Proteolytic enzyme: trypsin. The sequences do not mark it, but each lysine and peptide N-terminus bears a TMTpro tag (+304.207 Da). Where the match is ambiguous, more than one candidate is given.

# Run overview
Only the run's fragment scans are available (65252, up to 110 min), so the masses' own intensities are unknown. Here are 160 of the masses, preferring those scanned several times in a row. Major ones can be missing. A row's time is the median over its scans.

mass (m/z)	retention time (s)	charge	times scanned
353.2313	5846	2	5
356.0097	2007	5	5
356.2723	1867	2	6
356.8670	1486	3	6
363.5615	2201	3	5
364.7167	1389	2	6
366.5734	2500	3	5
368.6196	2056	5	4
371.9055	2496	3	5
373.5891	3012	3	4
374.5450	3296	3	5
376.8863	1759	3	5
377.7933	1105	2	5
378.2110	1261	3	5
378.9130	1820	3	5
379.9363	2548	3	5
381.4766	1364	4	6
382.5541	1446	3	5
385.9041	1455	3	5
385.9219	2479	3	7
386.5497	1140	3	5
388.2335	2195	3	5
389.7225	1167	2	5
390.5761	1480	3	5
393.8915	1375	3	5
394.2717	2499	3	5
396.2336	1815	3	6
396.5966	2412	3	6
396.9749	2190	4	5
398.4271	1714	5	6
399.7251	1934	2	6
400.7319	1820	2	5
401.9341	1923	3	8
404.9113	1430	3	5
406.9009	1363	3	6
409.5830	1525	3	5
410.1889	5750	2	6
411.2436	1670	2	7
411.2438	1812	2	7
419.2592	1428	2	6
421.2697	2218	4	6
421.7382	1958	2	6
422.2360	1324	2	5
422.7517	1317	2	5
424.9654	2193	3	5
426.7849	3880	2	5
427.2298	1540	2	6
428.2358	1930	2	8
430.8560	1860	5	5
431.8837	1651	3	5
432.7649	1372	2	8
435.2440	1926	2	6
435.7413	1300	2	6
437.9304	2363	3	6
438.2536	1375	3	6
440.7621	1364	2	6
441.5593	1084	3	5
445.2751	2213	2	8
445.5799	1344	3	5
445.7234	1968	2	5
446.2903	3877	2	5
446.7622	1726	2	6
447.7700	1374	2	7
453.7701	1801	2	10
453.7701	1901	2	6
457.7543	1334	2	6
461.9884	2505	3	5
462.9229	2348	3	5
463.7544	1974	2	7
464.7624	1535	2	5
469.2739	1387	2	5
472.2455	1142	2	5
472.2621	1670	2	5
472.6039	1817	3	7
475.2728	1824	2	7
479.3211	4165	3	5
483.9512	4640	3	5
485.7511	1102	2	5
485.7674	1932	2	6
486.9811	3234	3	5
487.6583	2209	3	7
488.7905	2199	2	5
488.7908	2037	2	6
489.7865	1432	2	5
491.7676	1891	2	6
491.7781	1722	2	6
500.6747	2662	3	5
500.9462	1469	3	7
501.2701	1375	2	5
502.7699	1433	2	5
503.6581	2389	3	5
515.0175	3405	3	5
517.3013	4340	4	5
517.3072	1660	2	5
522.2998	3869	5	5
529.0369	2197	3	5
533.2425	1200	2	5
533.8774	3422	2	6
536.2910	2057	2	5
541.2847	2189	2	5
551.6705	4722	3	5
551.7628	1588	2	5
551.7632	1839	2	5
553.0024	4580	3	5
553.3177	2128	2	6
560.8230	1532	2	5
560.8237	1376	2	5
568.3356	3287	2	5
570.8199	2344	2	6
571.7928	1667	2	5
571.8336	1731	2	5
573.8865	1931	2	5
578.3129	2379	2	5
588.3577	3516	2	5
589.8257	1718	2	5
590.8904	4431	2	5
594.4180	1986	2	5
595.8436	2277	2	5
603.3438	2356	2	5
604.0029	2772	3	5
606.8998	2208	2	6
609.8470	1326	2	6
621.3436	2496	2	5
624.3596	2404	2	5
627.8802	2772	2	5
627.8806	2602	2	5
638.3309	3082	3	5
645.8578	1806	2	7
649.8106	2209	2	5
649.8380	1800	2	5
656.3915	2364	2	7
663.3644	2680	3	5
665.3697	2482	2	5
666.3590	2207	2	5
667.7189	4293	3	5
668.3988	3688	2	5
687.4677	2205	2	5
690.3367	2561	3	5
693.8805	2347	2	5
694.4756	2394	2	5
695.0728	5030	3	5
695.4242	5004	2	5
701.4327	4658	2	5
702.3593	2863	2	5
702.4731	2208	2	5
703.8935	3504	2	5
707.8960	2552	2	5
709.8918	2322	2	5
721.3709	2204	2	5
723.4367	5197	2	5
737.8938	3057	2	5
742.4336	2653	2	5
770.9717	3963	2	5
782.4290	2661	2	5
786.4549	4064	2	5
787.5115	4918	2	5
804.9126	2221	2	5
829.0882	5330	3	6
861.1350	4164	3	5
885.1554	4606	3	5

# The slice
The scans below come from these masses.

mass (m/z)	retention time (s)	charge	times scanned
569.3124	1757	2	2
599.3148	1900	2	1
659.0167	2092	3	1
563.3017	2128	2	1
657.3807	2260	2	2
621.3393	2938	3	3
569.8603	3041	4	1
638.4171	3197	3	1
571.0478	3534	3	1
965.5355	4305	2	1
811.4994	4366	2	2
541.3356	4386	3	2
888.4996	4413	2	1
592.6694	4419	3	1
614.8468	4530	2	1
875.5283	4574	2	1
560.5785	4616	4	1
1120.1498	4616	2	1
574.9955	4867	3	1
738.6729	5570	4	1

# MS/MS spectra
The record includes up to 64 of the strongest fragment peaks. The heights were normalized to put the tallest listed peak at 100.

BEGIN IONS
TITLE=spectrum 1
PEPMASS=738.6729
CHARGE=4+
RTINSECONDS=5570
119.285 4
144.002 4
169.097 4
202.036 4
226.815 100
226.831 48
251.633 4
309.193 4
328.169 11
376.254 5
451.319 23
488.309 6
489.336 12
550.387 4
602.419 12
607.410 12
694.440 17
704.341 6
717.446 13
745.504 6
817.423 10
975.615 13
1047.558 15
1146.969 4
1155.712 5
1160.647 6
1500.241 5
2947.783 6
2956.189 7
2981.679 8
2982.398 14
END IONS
Fragment matches: 451.32 (y1+ +K), 550.39 (y2+ +V), 607.41 (y3+ +G), 694.44 (y4+ +S), 975.62 (y7+ +PAL), 488.31 (y7++), 376.25 (b1+ +A), 489.34 (b2+ +I), 602.42 (b3+ +I), 717.45 (b4+ +D), 1047.56 (b8+), 1160.65 (b9+ +L), 328.17 (int(PMV)), 704.34 (int(PMVVYN))
Best match: AIIDSADGLPMVVYNIPALSGVK
Estimated confidence: almost certain

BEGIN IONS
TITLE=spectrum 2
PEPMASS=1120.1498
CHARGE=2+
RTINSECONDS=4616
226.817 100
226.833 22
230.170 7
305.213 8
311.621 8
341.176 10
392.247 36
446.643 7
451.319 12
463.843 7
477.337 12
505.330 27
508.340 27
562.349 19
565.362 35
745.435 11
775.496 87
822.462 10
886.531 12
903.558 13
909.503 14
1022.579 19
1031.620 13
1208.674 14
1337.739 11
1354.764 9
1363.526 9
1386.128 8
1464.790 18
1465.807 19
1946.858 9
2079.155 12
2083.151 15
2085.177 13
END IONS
Fragment matches: 451.32 (y1+ +K), 508.34 (y2+ +G), 565.36 (y3+ +G), 775.50 (y5+ +PL), 903.56 (y6+ +Q), 1031.62 (y7+ +Q), 392.25 (b1+ +S), 505.33 (b2+ +I), 562.35 (b3+ +G), 822.46 (b5+ +PY), 909.50 (b6+ +S), 1022.58 (b7+ +L), 1208.67 (b9+ +VS), 1464.79 (b11+ +QQ), 886.53 (y6-NH3+), 477.34 (a2+), 305.21 (cleaved tag)
Best match: SIGPYSLVSQQPLGGK
Estimated confidence: almost certain

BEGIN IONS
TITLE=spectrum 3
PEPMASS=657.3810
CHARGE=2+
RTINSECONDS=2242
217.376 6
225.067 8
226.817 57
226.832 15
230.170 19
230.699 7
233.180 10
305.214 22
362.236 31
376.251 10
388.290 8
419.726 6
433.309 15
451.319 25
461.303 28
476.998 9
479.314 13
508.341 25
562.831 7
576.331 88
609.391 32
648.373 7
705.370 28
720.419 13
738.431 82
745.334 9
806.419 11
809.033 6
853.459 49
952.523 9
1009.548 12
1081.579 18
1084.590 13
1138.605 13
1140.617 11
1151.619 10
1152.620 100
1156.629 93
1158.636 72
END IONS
Fragment matches: 451.32 (y1+ +K), 508.34 (y2+ +G), 609.39 (y3+ +T), 738.43 (y4+ +E), 853.46 (y5+ +N(deam)), 952.52 (y6+ +V), 362.24 (b1+ +G), 461.30 (b2+ +V), 576.33 (b3+ +N(deam)), 705.37 (b4+ +E), 806.42 (b5+ +T), 720.42 (y4-H2O+), 433.31 (a2+), 648.37 (p-H2O++), 305.21 (cleaved tag)
Best match: GVN(deam)ETGK
Estimated confidence: almost certain

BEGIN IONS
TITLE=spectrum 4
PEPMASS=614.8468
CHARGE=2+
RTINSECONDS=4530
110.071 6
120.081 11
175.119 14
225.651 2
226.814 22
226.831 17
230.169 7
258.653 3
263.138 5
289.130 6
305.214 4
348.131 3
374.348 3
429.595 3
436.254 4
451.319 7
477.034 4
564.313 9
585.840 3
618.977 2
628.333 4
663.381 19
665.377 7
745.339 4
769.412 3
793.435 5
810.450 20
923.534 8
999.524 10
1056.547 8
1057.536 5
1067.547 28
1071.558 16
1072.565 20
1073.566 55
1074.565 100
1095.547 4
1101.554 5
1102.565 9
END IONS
Fragment matches: 175.12 (y1+ +R), 665.38 (y5+), 793.44 (y6+ +Q), 436.25 (b1+ +M), 564.31 (b2+ +Q), 663.38 (b3+ +V), 810.45 (b4+ +F), 923.53 (b5+ +I), 289.13 (y2-NH3+), 120.08 (imm F), 305.21 (cleaved tag)
Best match: MQVFIMR
Estimated confidence: almost certain

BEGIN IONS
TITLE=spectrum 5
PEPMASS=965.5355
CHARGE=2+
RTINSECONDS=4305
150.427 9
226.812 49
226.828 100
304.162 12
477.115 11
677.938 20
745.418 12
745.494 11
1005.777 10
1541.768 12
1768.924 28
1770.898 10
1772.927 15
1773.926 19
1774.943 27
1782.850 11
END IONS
Fragment matches: no ion series assigned
Best match: unidentified

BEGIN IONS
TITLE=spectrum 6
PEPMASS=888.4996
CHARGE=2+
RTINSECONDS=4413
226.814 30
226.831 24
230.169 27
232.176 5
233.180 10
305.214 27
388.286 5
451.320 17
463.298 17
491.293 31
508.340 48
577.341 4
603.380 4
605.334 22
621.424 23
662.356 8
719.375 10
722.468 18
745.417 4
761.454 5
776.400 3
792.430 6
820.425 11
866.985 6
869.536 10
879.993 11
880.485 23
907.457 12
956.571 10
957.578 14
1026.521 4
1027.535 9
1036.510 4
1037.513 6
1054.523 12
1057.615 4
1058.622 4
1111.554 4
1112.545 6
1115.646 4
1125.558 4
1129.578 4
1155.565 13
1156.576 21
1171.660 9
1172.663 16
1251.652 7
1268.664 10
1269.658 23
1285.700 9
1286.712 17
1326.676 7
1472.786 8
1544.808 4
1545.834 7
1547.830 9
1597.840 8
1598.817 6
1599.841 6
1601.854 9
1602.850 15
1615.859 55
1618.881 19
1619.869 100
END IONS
Fragment matches: 451.32 (y1+ +K), 508.34 (y2+ +G), 621.42 (y3+ +L), 722.47 (y4+ +T), 869.54 (y5+ +F), 956.57 (y6+ +S), 1057.62 (y7+ +T), 1171.66 (y9+ +GG), 1285.70 (y10+ +N), 491.29 (b1+ +W), 605.33 (b2+ +N), 662.36 (b3+ +G), 719.38 (b4+ +G), 820.43 (b5+ +T), 907.46 (b6+ +S), 1054.52 (b7+ +F), 1155.57 (b8+ +T), 1268.66 (b9+ +L), 1036.51 (b7-H2O+), 463.30 (a1+), 577.34 (a2+), 792.43 (a5+), 879.99 (p-NH3++), 305.21 (cleaved tag), 1058.62 (y7+ isotope)
Best match: WNGGTSFTLGK
Estimated confidence: almost certain

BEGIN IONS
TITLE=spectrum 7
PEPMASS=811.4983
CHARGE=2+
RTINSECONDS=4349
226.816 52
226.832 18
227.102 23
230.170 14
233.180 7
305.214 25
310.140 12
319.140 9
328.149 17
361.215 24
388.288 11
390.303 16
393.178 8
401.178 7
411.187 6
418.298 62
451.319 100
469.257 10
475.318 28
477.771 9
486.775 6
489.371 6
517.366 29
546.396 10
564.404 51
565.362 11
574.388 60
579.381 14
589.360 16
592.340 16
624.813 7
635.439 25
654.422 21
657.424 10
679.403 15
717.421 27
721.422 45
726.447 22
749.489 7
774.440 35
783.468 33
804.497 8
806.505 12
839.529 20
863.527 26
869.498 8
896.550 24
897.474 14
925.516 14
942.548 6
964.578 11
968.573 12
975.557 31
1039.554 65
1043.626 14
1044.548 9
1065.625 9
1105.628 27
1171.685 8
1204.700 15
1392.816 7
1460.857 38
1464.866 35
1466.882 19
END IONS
Fragment matches: 451.32 (y1+ +K), 579.38 (y2+ +Q), 726.45 (y3+ +F), 839.53 (y4+ +L), 968.57 (y5+ +E), 1105.63 (y6+ +H), 1204.70 (y7+ +V), 418.30 (b1+ +L), 517.37 (b2+ +V), 654.42 (b3+ +H), 783.47 (b4+ +E), 896.55 (b5+ +L), 1043.63 (b6+ +F), 1171.69 (b7+ +Q), 390.30 (a1+), 489.37 (a2+), 305.21 (cleaved tag)
Best match: LVHELFQK
Estimated confidence: almost certain
Probably co-isolated: IGVM(ox)FGNPETTTGGNALK [z=3] - 475.32 (b2+), 564.40 (y2+), 574.39 (b3+), 635.44 (y3+), 721.42 (b4+), 806.51 (y5+), 863.53 (y6+), 925.52 (b6+), 964.58 (y7+), 1039.55 (b7+), 1065.63 (y8+)

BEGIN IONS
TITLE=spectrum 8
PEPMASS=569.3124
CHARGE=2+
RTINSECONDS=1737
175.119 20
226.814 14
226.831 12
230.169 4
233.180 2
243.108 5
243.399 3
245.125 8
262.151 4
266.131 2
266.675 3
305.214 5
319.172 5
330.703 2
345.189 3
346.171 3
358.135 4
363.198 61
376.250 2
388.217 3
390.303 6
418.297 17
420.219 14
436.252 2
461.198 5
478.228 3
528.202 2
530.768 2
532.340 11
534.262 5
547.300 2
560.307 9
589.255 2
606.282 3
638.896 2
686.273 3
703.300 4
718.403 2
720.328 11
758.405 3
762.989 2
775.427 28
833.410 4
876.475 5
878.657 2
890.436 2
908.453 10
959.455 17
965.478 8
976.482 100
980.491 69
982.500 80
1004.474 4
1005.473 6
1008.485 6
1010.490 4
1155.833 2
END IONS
Fragment matches: 175.12 (y1+ +R), 262.15 (y2+ +S), 363.20 (y3+ +T), 478.23 (y4+ +D), 606.28 (y5+ +Q), 720.33 (y6+ +N), 418.30 (b1+ +I), 532.34 (b2+ +N), 775.43 (b4+ +QD), 876.48 (b5+ +T), 245.13 (y2-NH3+), 345.19 (y3-H2O+), 346.17 (y3-NH3+), 461.20 (y4-NH3+), 589.26 (y5-NH3+), 703.30 (y6-NH3+), 758.41 (b4-NH3+), 390.30 (a1+), 560.31 (p-H2O++), 358.14 (int(NQD)), 305.21 (cleaved tag)
Best match: INQDTSR
Estimated confidence: almost certain

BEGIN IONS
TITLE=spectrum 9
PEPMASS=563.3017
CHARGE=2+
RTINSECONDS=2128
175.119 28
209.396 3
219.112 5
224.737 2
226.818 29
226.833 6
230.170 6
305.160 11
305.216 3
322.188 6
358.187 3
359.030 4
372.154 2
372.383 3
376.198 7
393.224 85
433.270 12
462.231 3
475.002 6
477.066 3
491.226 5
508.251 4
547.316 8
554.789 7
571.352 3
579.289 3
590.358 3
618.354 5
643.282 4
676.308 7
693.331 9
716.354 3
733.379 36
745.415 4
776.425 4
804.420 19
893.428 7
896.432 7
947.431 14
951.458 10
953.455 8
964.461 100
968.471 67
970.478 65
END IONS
Fragment matches: 175.12 (y1+ +R), 322.19 (y2+ +F), 393.22 (y3+ +A), 508.25 (y4+ +D), 579.29 (y5+ +A), 693.33 (y6+ +N), 433.27 (b1+ +Q), 547.32 (b2+ +N), 618.35 (b3+ +A), 733.38 (b4+ +D), 804.42 (b5+ +A), 305.16 (y2-NH3+), 376.20 (y3-NH3+), 491.23 (y4-NH3+), 676.31 (y6-NH3+), 716.35 (b4-NH3+), 590.36 (a3+), 776.43 (a5+), 554.79 (p-NH3++), 219.11 (int(AF)), 305.22 (cleaved tag)
Best match: QNADAFR
Estimated confidence: almost certain

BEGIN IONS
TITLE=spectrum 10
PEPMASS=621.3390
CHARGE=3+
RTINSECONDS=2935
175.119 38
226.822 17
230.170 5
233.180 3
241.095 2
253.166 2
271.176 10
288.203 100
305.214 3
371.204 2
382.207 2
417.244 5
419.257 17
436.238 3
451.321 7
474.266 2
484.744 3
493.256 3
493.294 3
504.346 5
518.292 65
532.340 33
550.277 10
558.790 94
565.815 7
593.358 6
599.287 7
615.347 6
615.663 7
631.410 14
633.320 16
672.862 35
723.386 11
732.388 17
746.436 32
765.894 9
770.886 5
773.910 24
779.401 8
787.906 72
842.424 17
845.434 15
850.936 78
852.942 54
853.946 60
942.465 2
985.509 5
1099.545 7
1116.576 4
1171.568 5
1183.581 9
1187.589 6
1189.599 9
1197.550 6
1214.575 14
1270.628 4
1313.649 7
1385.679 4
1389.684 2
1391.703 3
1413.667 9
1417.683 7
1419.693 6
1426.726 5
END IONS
Fragment matches: 175.12 (y1+ +R), 288.20 (y2+ +I), 417.24 (y3+ +E), 518.29 (y4+ +T), 633.32 (y5+ +D), 732.39 (y6+ +V), 1116.58 (y9+ +NNR), 558.79 (y9++), 419.26 (b1+ +N), 532.34 (b2+ +L), 631.41 (b3+ +V), 746.44 (b4+ +D), 565.82 (b7++ +NNR), 615.35 (b8++ +V), 672.86 (b9++ +D), 723.39 (b10++ +T), 787.91 (b11++ +E), 271.18 (y2-NH3+), 436.24 (y7-NH3++), 985.51 (y8-NH3+), 493.26 (y8-NH3++), 1099.55 (y9-NH3+), 550.28 (y9-NH3++), 1214.58 (y10-NH3+), 1313.65 (y11-NH3+), 1426.73 (y12-NH3+), 779.40 (b11-NH3++), 504.35 (a2+), 615.66 (p-NH3+++), 371.20 (int(RVD)), 305.21 (cleaved tag)
Best match: NLVDNNRVDTEIR
Estimated confidence: almost certain

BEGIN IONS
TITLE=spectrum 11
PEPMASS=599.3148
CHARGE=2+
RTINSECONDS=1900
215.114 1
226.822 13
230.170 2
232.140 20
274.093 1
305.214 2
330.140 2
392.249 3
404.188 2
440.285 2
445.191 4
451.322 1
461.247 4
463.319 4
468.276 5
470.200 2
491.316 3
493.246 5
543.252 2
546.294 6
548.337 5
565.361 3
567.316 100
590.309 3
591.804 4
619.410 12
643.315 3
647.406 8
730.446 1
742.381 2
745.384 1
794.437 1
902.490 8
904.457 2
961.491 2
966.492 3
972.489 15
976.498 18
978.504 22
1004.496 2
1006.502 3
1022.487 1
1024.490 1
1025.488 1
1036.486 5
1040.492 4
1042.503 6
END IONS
Fragment matches: 232.14 (y2+ +GR), 404.19 (y4+ +GD), 392.25 (b1+ +S), 491.32 (b2+ +V), 548.34 (b3+ +G), 647.41 (b4+ +V), 794.44 (b5+ +M(ox)), 966.49 (b7+ +GD), 215.11 (y2-NH3+), 330.14 (y3-NH3+), 643.32 (y7-CH4SO+), 742.38 (y8-CH4SO+), 730.45 (b5-CH4SO+), 902.49 (b7-CH4SO+), 463.32 (a2+), 619.41 (a4+), 567.32 (p-CH4SO++), 590.31 (p-H2O++), 305.21 (cleaved tag)
Best match: SVGVM(ox)GDGR
Estimated confidence: almost certain

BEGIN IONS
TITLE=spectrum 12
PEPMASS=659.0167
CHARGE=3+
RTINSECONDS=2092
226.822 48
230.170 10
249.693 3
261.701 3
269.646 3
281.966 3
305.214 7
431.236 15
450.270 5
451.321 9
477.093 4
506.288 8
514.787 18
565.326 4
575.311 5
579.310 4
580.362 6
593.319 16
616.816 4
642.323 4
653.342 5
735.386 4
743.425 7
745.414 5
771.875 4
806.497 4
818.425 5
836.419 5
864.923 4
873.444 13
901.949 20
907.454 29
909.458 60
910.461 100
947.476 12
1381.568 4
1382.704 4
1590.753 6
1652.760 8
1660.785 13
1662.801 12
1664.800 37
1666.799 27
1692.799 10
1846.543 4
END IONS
Fragment matches: 451.32 (y1+ +K), 580.36 (y2+ +E), 743.43 (y3+ +Y), 450.27 (y4++ +R), 514.79 (y5++ +E), 579.31 (y6++ +E), 1382.70 (y8+ +PQ), 735.39 (y9++ +S), 506.29 (b2+ +SN), 593.32 (b3+ +S), 818.43 (b5+ +PQ), 947.48 (b6+ +E), 616.82 (b8++ +ER), 575.31 (b3-H2O+), 565.33 (a3+), 653.34 (p-NH3+++), 305.21 (cleaved tag)
Best match: SNSPQEERYEK
Estimated confidence: almost certain

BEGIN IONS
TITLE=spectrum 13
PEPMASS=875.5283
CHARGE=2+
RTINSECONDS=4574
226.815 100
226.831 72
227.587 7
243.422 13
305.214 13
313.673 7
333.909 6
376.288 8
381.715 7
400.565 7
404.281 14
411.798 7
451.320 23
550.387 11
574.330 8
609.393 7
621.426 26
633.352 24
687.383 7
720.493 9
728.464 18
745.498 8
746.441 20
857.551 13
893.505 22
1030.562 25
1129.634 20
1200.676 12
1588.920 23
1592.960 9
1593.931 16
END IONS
Fragment matches: 451.32 (y1+ +K), 550.39 (y2+ +V), 621.43 (y3+ +A), 720.49 (y4+ +V), 857.55 (y5+ +H), 404.28 (b1+ +V), 633.35 (b3+ +ND), 746.44 (b4+ +L), 893.51 (b5+ +F), 1030.56 (b6+ +H), 1129.63 (b7+ +V), 1200.68 (b8+ +A), 376.29 (a1+), 305.21 (cleaved tag)
Best match: VNDLFHVAVK
Estimated confidence: almost certain

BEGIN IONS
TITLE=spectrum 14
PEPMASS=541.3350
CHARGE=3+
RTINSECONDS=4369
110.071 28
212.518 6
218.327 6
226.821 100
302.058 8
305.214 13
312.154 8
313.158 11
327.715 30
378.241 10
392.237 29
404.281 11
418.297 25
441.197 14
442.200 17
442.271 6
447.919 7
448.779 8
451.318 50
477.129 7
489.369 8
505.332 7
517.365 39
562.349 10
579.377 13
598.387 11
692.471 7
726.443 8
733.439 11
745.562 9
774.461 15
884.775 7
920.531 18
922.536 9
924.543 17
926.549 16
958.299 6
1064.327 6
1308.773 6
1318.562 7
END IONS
Same neutral mass as scan 7, at another charge and at about the same time. The peaks in common include that scan's b1+, b2+, y1+, y2+ and y3+.
Fragment matches: 451.32 (y1+ +K), 579.38 (y2+ +Q), 726.44 (y3+ +F), 418.30 (b1+ +L), 517.37 (b2+ +V), 327.72 (b3++ +H), 392.24 (b4++ +E), 448.78 (b5++ +L), 562.35 (y2-NH3+), 489.37 (a2+), 110.07 (imm H), 305.21 (cleaved tag)
Best match: LVHELFQK
Estimated confidence: almost certain

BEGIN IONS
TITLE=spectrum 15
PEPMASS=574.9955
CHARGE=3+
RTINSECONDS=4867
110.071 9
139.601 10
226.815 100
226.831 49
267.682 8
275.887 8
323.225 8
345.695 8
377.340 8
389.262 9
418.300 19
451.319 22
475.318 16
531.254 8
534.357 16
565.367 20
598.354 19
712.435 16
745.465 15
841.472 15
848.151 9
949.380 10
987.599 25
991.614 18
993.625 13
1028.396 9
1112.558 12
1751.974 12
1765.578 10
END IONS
Fragment matches: 451.32 (y1+ +K), 598.35 (y2+ +M(ox)), 418.30 (b1+ +L), 565.37 (b2+ +F), 712.44 (b3+ +F), 841.47 (b4+ +E), 534.36 (y2-CH4SO+)
Best match: LFFENAVM(ox)K
Estimated confidence: almost certain

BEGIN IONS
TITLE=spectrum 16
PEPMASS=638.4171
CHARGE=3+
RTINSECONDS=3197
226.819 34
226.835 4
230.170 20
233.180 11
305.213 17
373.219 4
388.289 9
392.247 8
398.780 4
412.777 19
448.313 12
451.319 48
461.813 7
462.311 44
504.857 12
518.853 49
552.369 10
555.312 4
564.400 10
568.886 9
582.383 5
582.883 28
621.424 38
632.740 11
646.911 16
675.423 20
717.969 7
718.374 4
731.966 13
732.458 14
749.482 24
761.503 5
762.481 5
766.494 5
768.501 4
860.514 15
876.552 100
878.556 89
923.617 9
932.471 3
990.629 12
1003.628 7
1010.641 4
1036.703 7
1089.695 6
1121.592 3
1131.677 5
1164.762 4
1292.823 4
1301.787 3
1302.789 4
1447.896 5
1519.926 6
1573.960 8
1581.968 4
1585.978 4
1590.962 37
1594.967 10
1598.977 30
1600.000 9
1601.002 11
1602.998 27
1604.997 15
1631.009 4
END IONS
Fragment matches: 451.32 (y1+ +K), 564.40 (y2+ +L), 621.42 (y3+ +G), 749.48 (y4+ +Q), 990.63 (y6+ +IQ), 1089.70 (y7+ +V), 761.50 (y8++ +K), 392.25 (b1+ +S), 412.78 (b2++ +K), 923.62 (b3+ +V), 462.31 (b3++), 1036.70 (b4+ +I), 518.85 (b4++), 1164.76 (b5+ +Q), 582.88 (b5++), 1292.82 (b6+ +Q), 646.91 (b6++), 675.42 (b7++ +G), 731.97 (b8++ +L), 732.46 (y4-NH3+), 860.51 (y5-NH3+), 632.74 (p-NH3+++), 305.21 (cleaved tag)
Best match: SKVIQQGLK
Estimated confidence: almost certain

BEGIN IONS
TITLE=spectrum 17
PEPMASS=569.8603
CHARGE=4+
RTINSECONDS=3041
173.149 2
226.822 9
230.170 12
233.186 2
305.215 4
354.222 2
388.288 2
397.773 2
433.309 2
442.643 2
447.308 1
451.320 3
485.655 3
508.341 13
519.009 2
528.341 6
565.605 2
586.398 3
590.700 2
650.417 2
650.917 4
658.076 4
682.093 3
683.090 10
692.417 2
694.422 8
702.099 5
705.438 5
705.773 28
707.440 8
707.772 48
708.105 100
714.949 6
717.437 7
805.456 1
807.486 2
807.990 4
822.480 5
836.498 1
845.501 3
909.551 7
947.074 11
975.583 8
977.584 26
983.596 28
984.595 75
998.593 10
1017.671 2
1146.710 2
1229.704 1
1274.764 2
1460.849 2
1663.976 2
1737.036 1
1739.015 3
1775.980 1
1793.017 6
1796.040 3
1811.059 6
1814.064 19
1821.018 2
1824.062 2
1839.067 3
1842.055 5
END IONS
Fragment matches: 451.32 (y1+ +K), 508.34 (y2+ +G), 694.42 (y3+ +W), 822.48 (y4+ +Q), 692.42 (y6++ +KE), 397.77 (b2++ +GK), 447.31 (b3++ +V), 442.64 (b4+++ +K), 485.66 (b5+++ +E), 528.34 (b6+++ +Q), 433.31 (y1-H2O+), 805.46 (y4-NH3+), 565.61 (p-NH3++++), 305.22 (cleaved tag)
Best match: GKVKEQWGK
Estimated confidence: highly likely

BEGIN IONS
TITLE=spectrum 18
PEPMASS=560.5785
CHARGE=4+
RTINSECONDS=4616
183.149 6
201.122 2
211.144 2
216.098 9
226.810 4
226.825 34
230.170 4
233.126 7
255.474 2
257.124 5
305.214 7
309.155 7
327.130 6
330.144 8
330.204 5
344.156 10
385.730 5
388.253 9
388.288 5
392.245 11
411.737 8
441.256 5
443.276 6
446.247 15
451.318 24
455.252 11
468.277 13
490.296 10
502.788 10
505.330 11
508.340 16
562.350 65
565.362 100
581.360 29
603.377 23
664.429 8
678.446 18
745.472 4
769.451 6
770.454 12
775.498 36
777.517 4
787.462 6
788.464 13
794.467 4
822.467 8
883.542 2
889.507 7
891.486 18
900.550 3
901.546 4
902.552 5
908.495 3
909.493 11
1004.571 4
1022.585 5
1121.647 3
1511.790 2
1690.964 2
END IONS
The same neutral mass as scan 2, in a different charge state and at about the same time. The peaks in common include that scan's b3+, b5+, b6+, b7+, y1+, y2+, y3+ and y5+.
Fragment matches: 451.32 (y1+ +K), 508.34 (y2+ +G), 565.36 (y3+ +G), 678.45 (y4+ +L), 775.50 (y5+ +P), 388.25 (y5++), 392.25 (b1+ +S), 505.33 (b2+ +I), 562.35 (b3+ +G), 822.47 (b5+ +PY), 909.49 (b6+ +S), 1022.59 (b7+ +L), 1121.65 (b8+ +V), 891.49 (b6-H2O+), 1004.57 (b7-H2O+), 794.47 (a5+), 183.15 (int(PL-CO)), 201.12 (int(SL)), 211.14 (int(PL)), 216.10 (int(SQ)), 257.12 (int(QQ)), 344.16 (int(SQQ)), 305.21 (cleaved tag)
Best match: SIGPYSLVSQQPLGGK
Estimated confidence: almost certain

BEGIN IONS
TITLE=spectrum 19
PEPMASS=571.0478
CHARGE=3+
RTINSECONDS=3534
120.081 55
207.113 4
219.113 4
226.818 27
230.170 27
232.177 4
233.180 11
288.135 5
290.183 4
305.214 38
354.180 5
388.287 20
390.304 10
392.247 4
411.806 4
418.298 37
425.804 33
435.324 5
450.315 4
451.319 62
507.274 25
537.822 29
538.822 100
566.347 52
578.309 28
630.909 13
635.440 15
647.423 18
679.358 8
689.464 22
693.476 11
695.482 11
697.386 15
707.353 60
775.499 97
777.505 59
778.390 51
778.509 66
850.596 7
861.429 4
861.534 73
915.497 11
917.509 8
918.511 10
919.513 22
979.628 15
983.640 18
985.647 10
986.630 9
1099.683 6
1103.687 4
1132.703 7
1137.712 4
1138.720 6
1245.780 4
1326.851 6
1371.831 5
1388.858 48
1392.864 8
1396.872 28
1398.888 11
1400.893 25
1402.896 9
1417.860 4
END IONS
Fragment matches: 451.32 (y1+ +K), 635.44 (y3+ +AL), 861.53 (y5+ +PE), 647.42 (y6++ +K), 418.30 (b1+ +L), 850.60 (b2+ +K), 425.80 (b2++), 630.91 (b6++), 390.30 (a1+), 305.21 (cleaved tag)
Best match: LKPEALK
Estimated confidence: more likely than not

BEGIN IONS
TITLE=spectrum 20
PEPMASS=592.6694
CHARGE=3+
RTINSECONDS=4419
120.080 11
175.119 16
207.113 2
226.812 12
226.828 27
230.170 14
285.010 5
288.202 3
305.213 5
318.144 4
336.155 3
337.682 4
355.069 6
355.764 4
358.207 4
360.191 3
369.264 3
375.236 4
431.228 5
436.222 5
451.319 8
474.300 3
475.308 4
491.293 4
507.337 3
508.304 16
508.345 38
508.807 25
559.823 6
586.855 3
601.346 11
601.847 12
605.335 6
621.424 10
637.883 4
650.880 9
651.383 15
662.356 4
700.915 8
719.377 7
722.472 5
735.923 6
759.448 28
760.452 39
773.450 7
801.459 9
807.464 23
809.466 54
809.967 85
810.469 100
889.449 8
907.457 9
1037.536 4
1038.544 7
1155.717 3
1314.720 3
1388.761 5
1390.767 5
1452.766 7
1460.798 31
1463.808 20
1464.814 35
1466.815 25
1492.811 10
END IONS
The same neutral mass as scan 6, at another charge and at about the same time. Shared peaks include scan 6's b2+, b3+, b4+, b6+, y1+, y2+, y3+ and y4+.
Fragment matches: 451.32 (y1+ +K), 508.35 (y2+ +G), 621.42 (y3+ +L), 722.47 (y4+ +T), 491.29 (b1+ +W), 605.34 (b2+ +N), 662.36 (b3+ +G), 719.38 (b4+ +G), 907.46 (b6+ +TS), 889.45 (b6-H2O+), 120.08 (imm F), 305.21 (cleaved tag)
Best match: WNGGTSFTLGK
Estimated confidence: highly likely

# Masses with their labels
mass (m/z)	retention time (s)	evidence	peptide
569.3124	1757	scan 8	INQDTSR
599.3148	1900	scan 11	SVGVM(ox)GDGR
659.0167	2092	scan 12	SNSPQEERYEK
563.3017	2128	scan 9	QNADAFR
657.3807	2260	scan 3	GVN(deam)ETGK
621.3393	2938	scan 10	NLVDNNRVDTEIR
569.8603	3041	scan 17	GKVKEQWGK
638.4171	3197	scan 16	SKVIQQGLK
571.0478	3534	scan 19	LKPEALK (uncertain)
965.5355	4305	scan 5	unlabelled
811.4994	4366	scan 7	LVHELFQK
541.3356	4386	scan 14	LVHELFQK
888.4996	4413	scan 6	WNGGTSFTLGK
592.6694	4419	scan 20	WNGGTSFTLGK
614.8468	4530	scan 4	MQVFIMR
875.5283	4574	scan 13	VNDLFHVAVK
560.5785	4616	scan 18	SIGPYSLVSQQPLGGK
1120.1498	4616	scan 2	SIGPYSLVSQQPLGGK
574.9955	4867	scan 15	LFFENAVM(ox)K
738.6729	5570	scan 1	AIIDSADGLPMVVYNIPALSGVK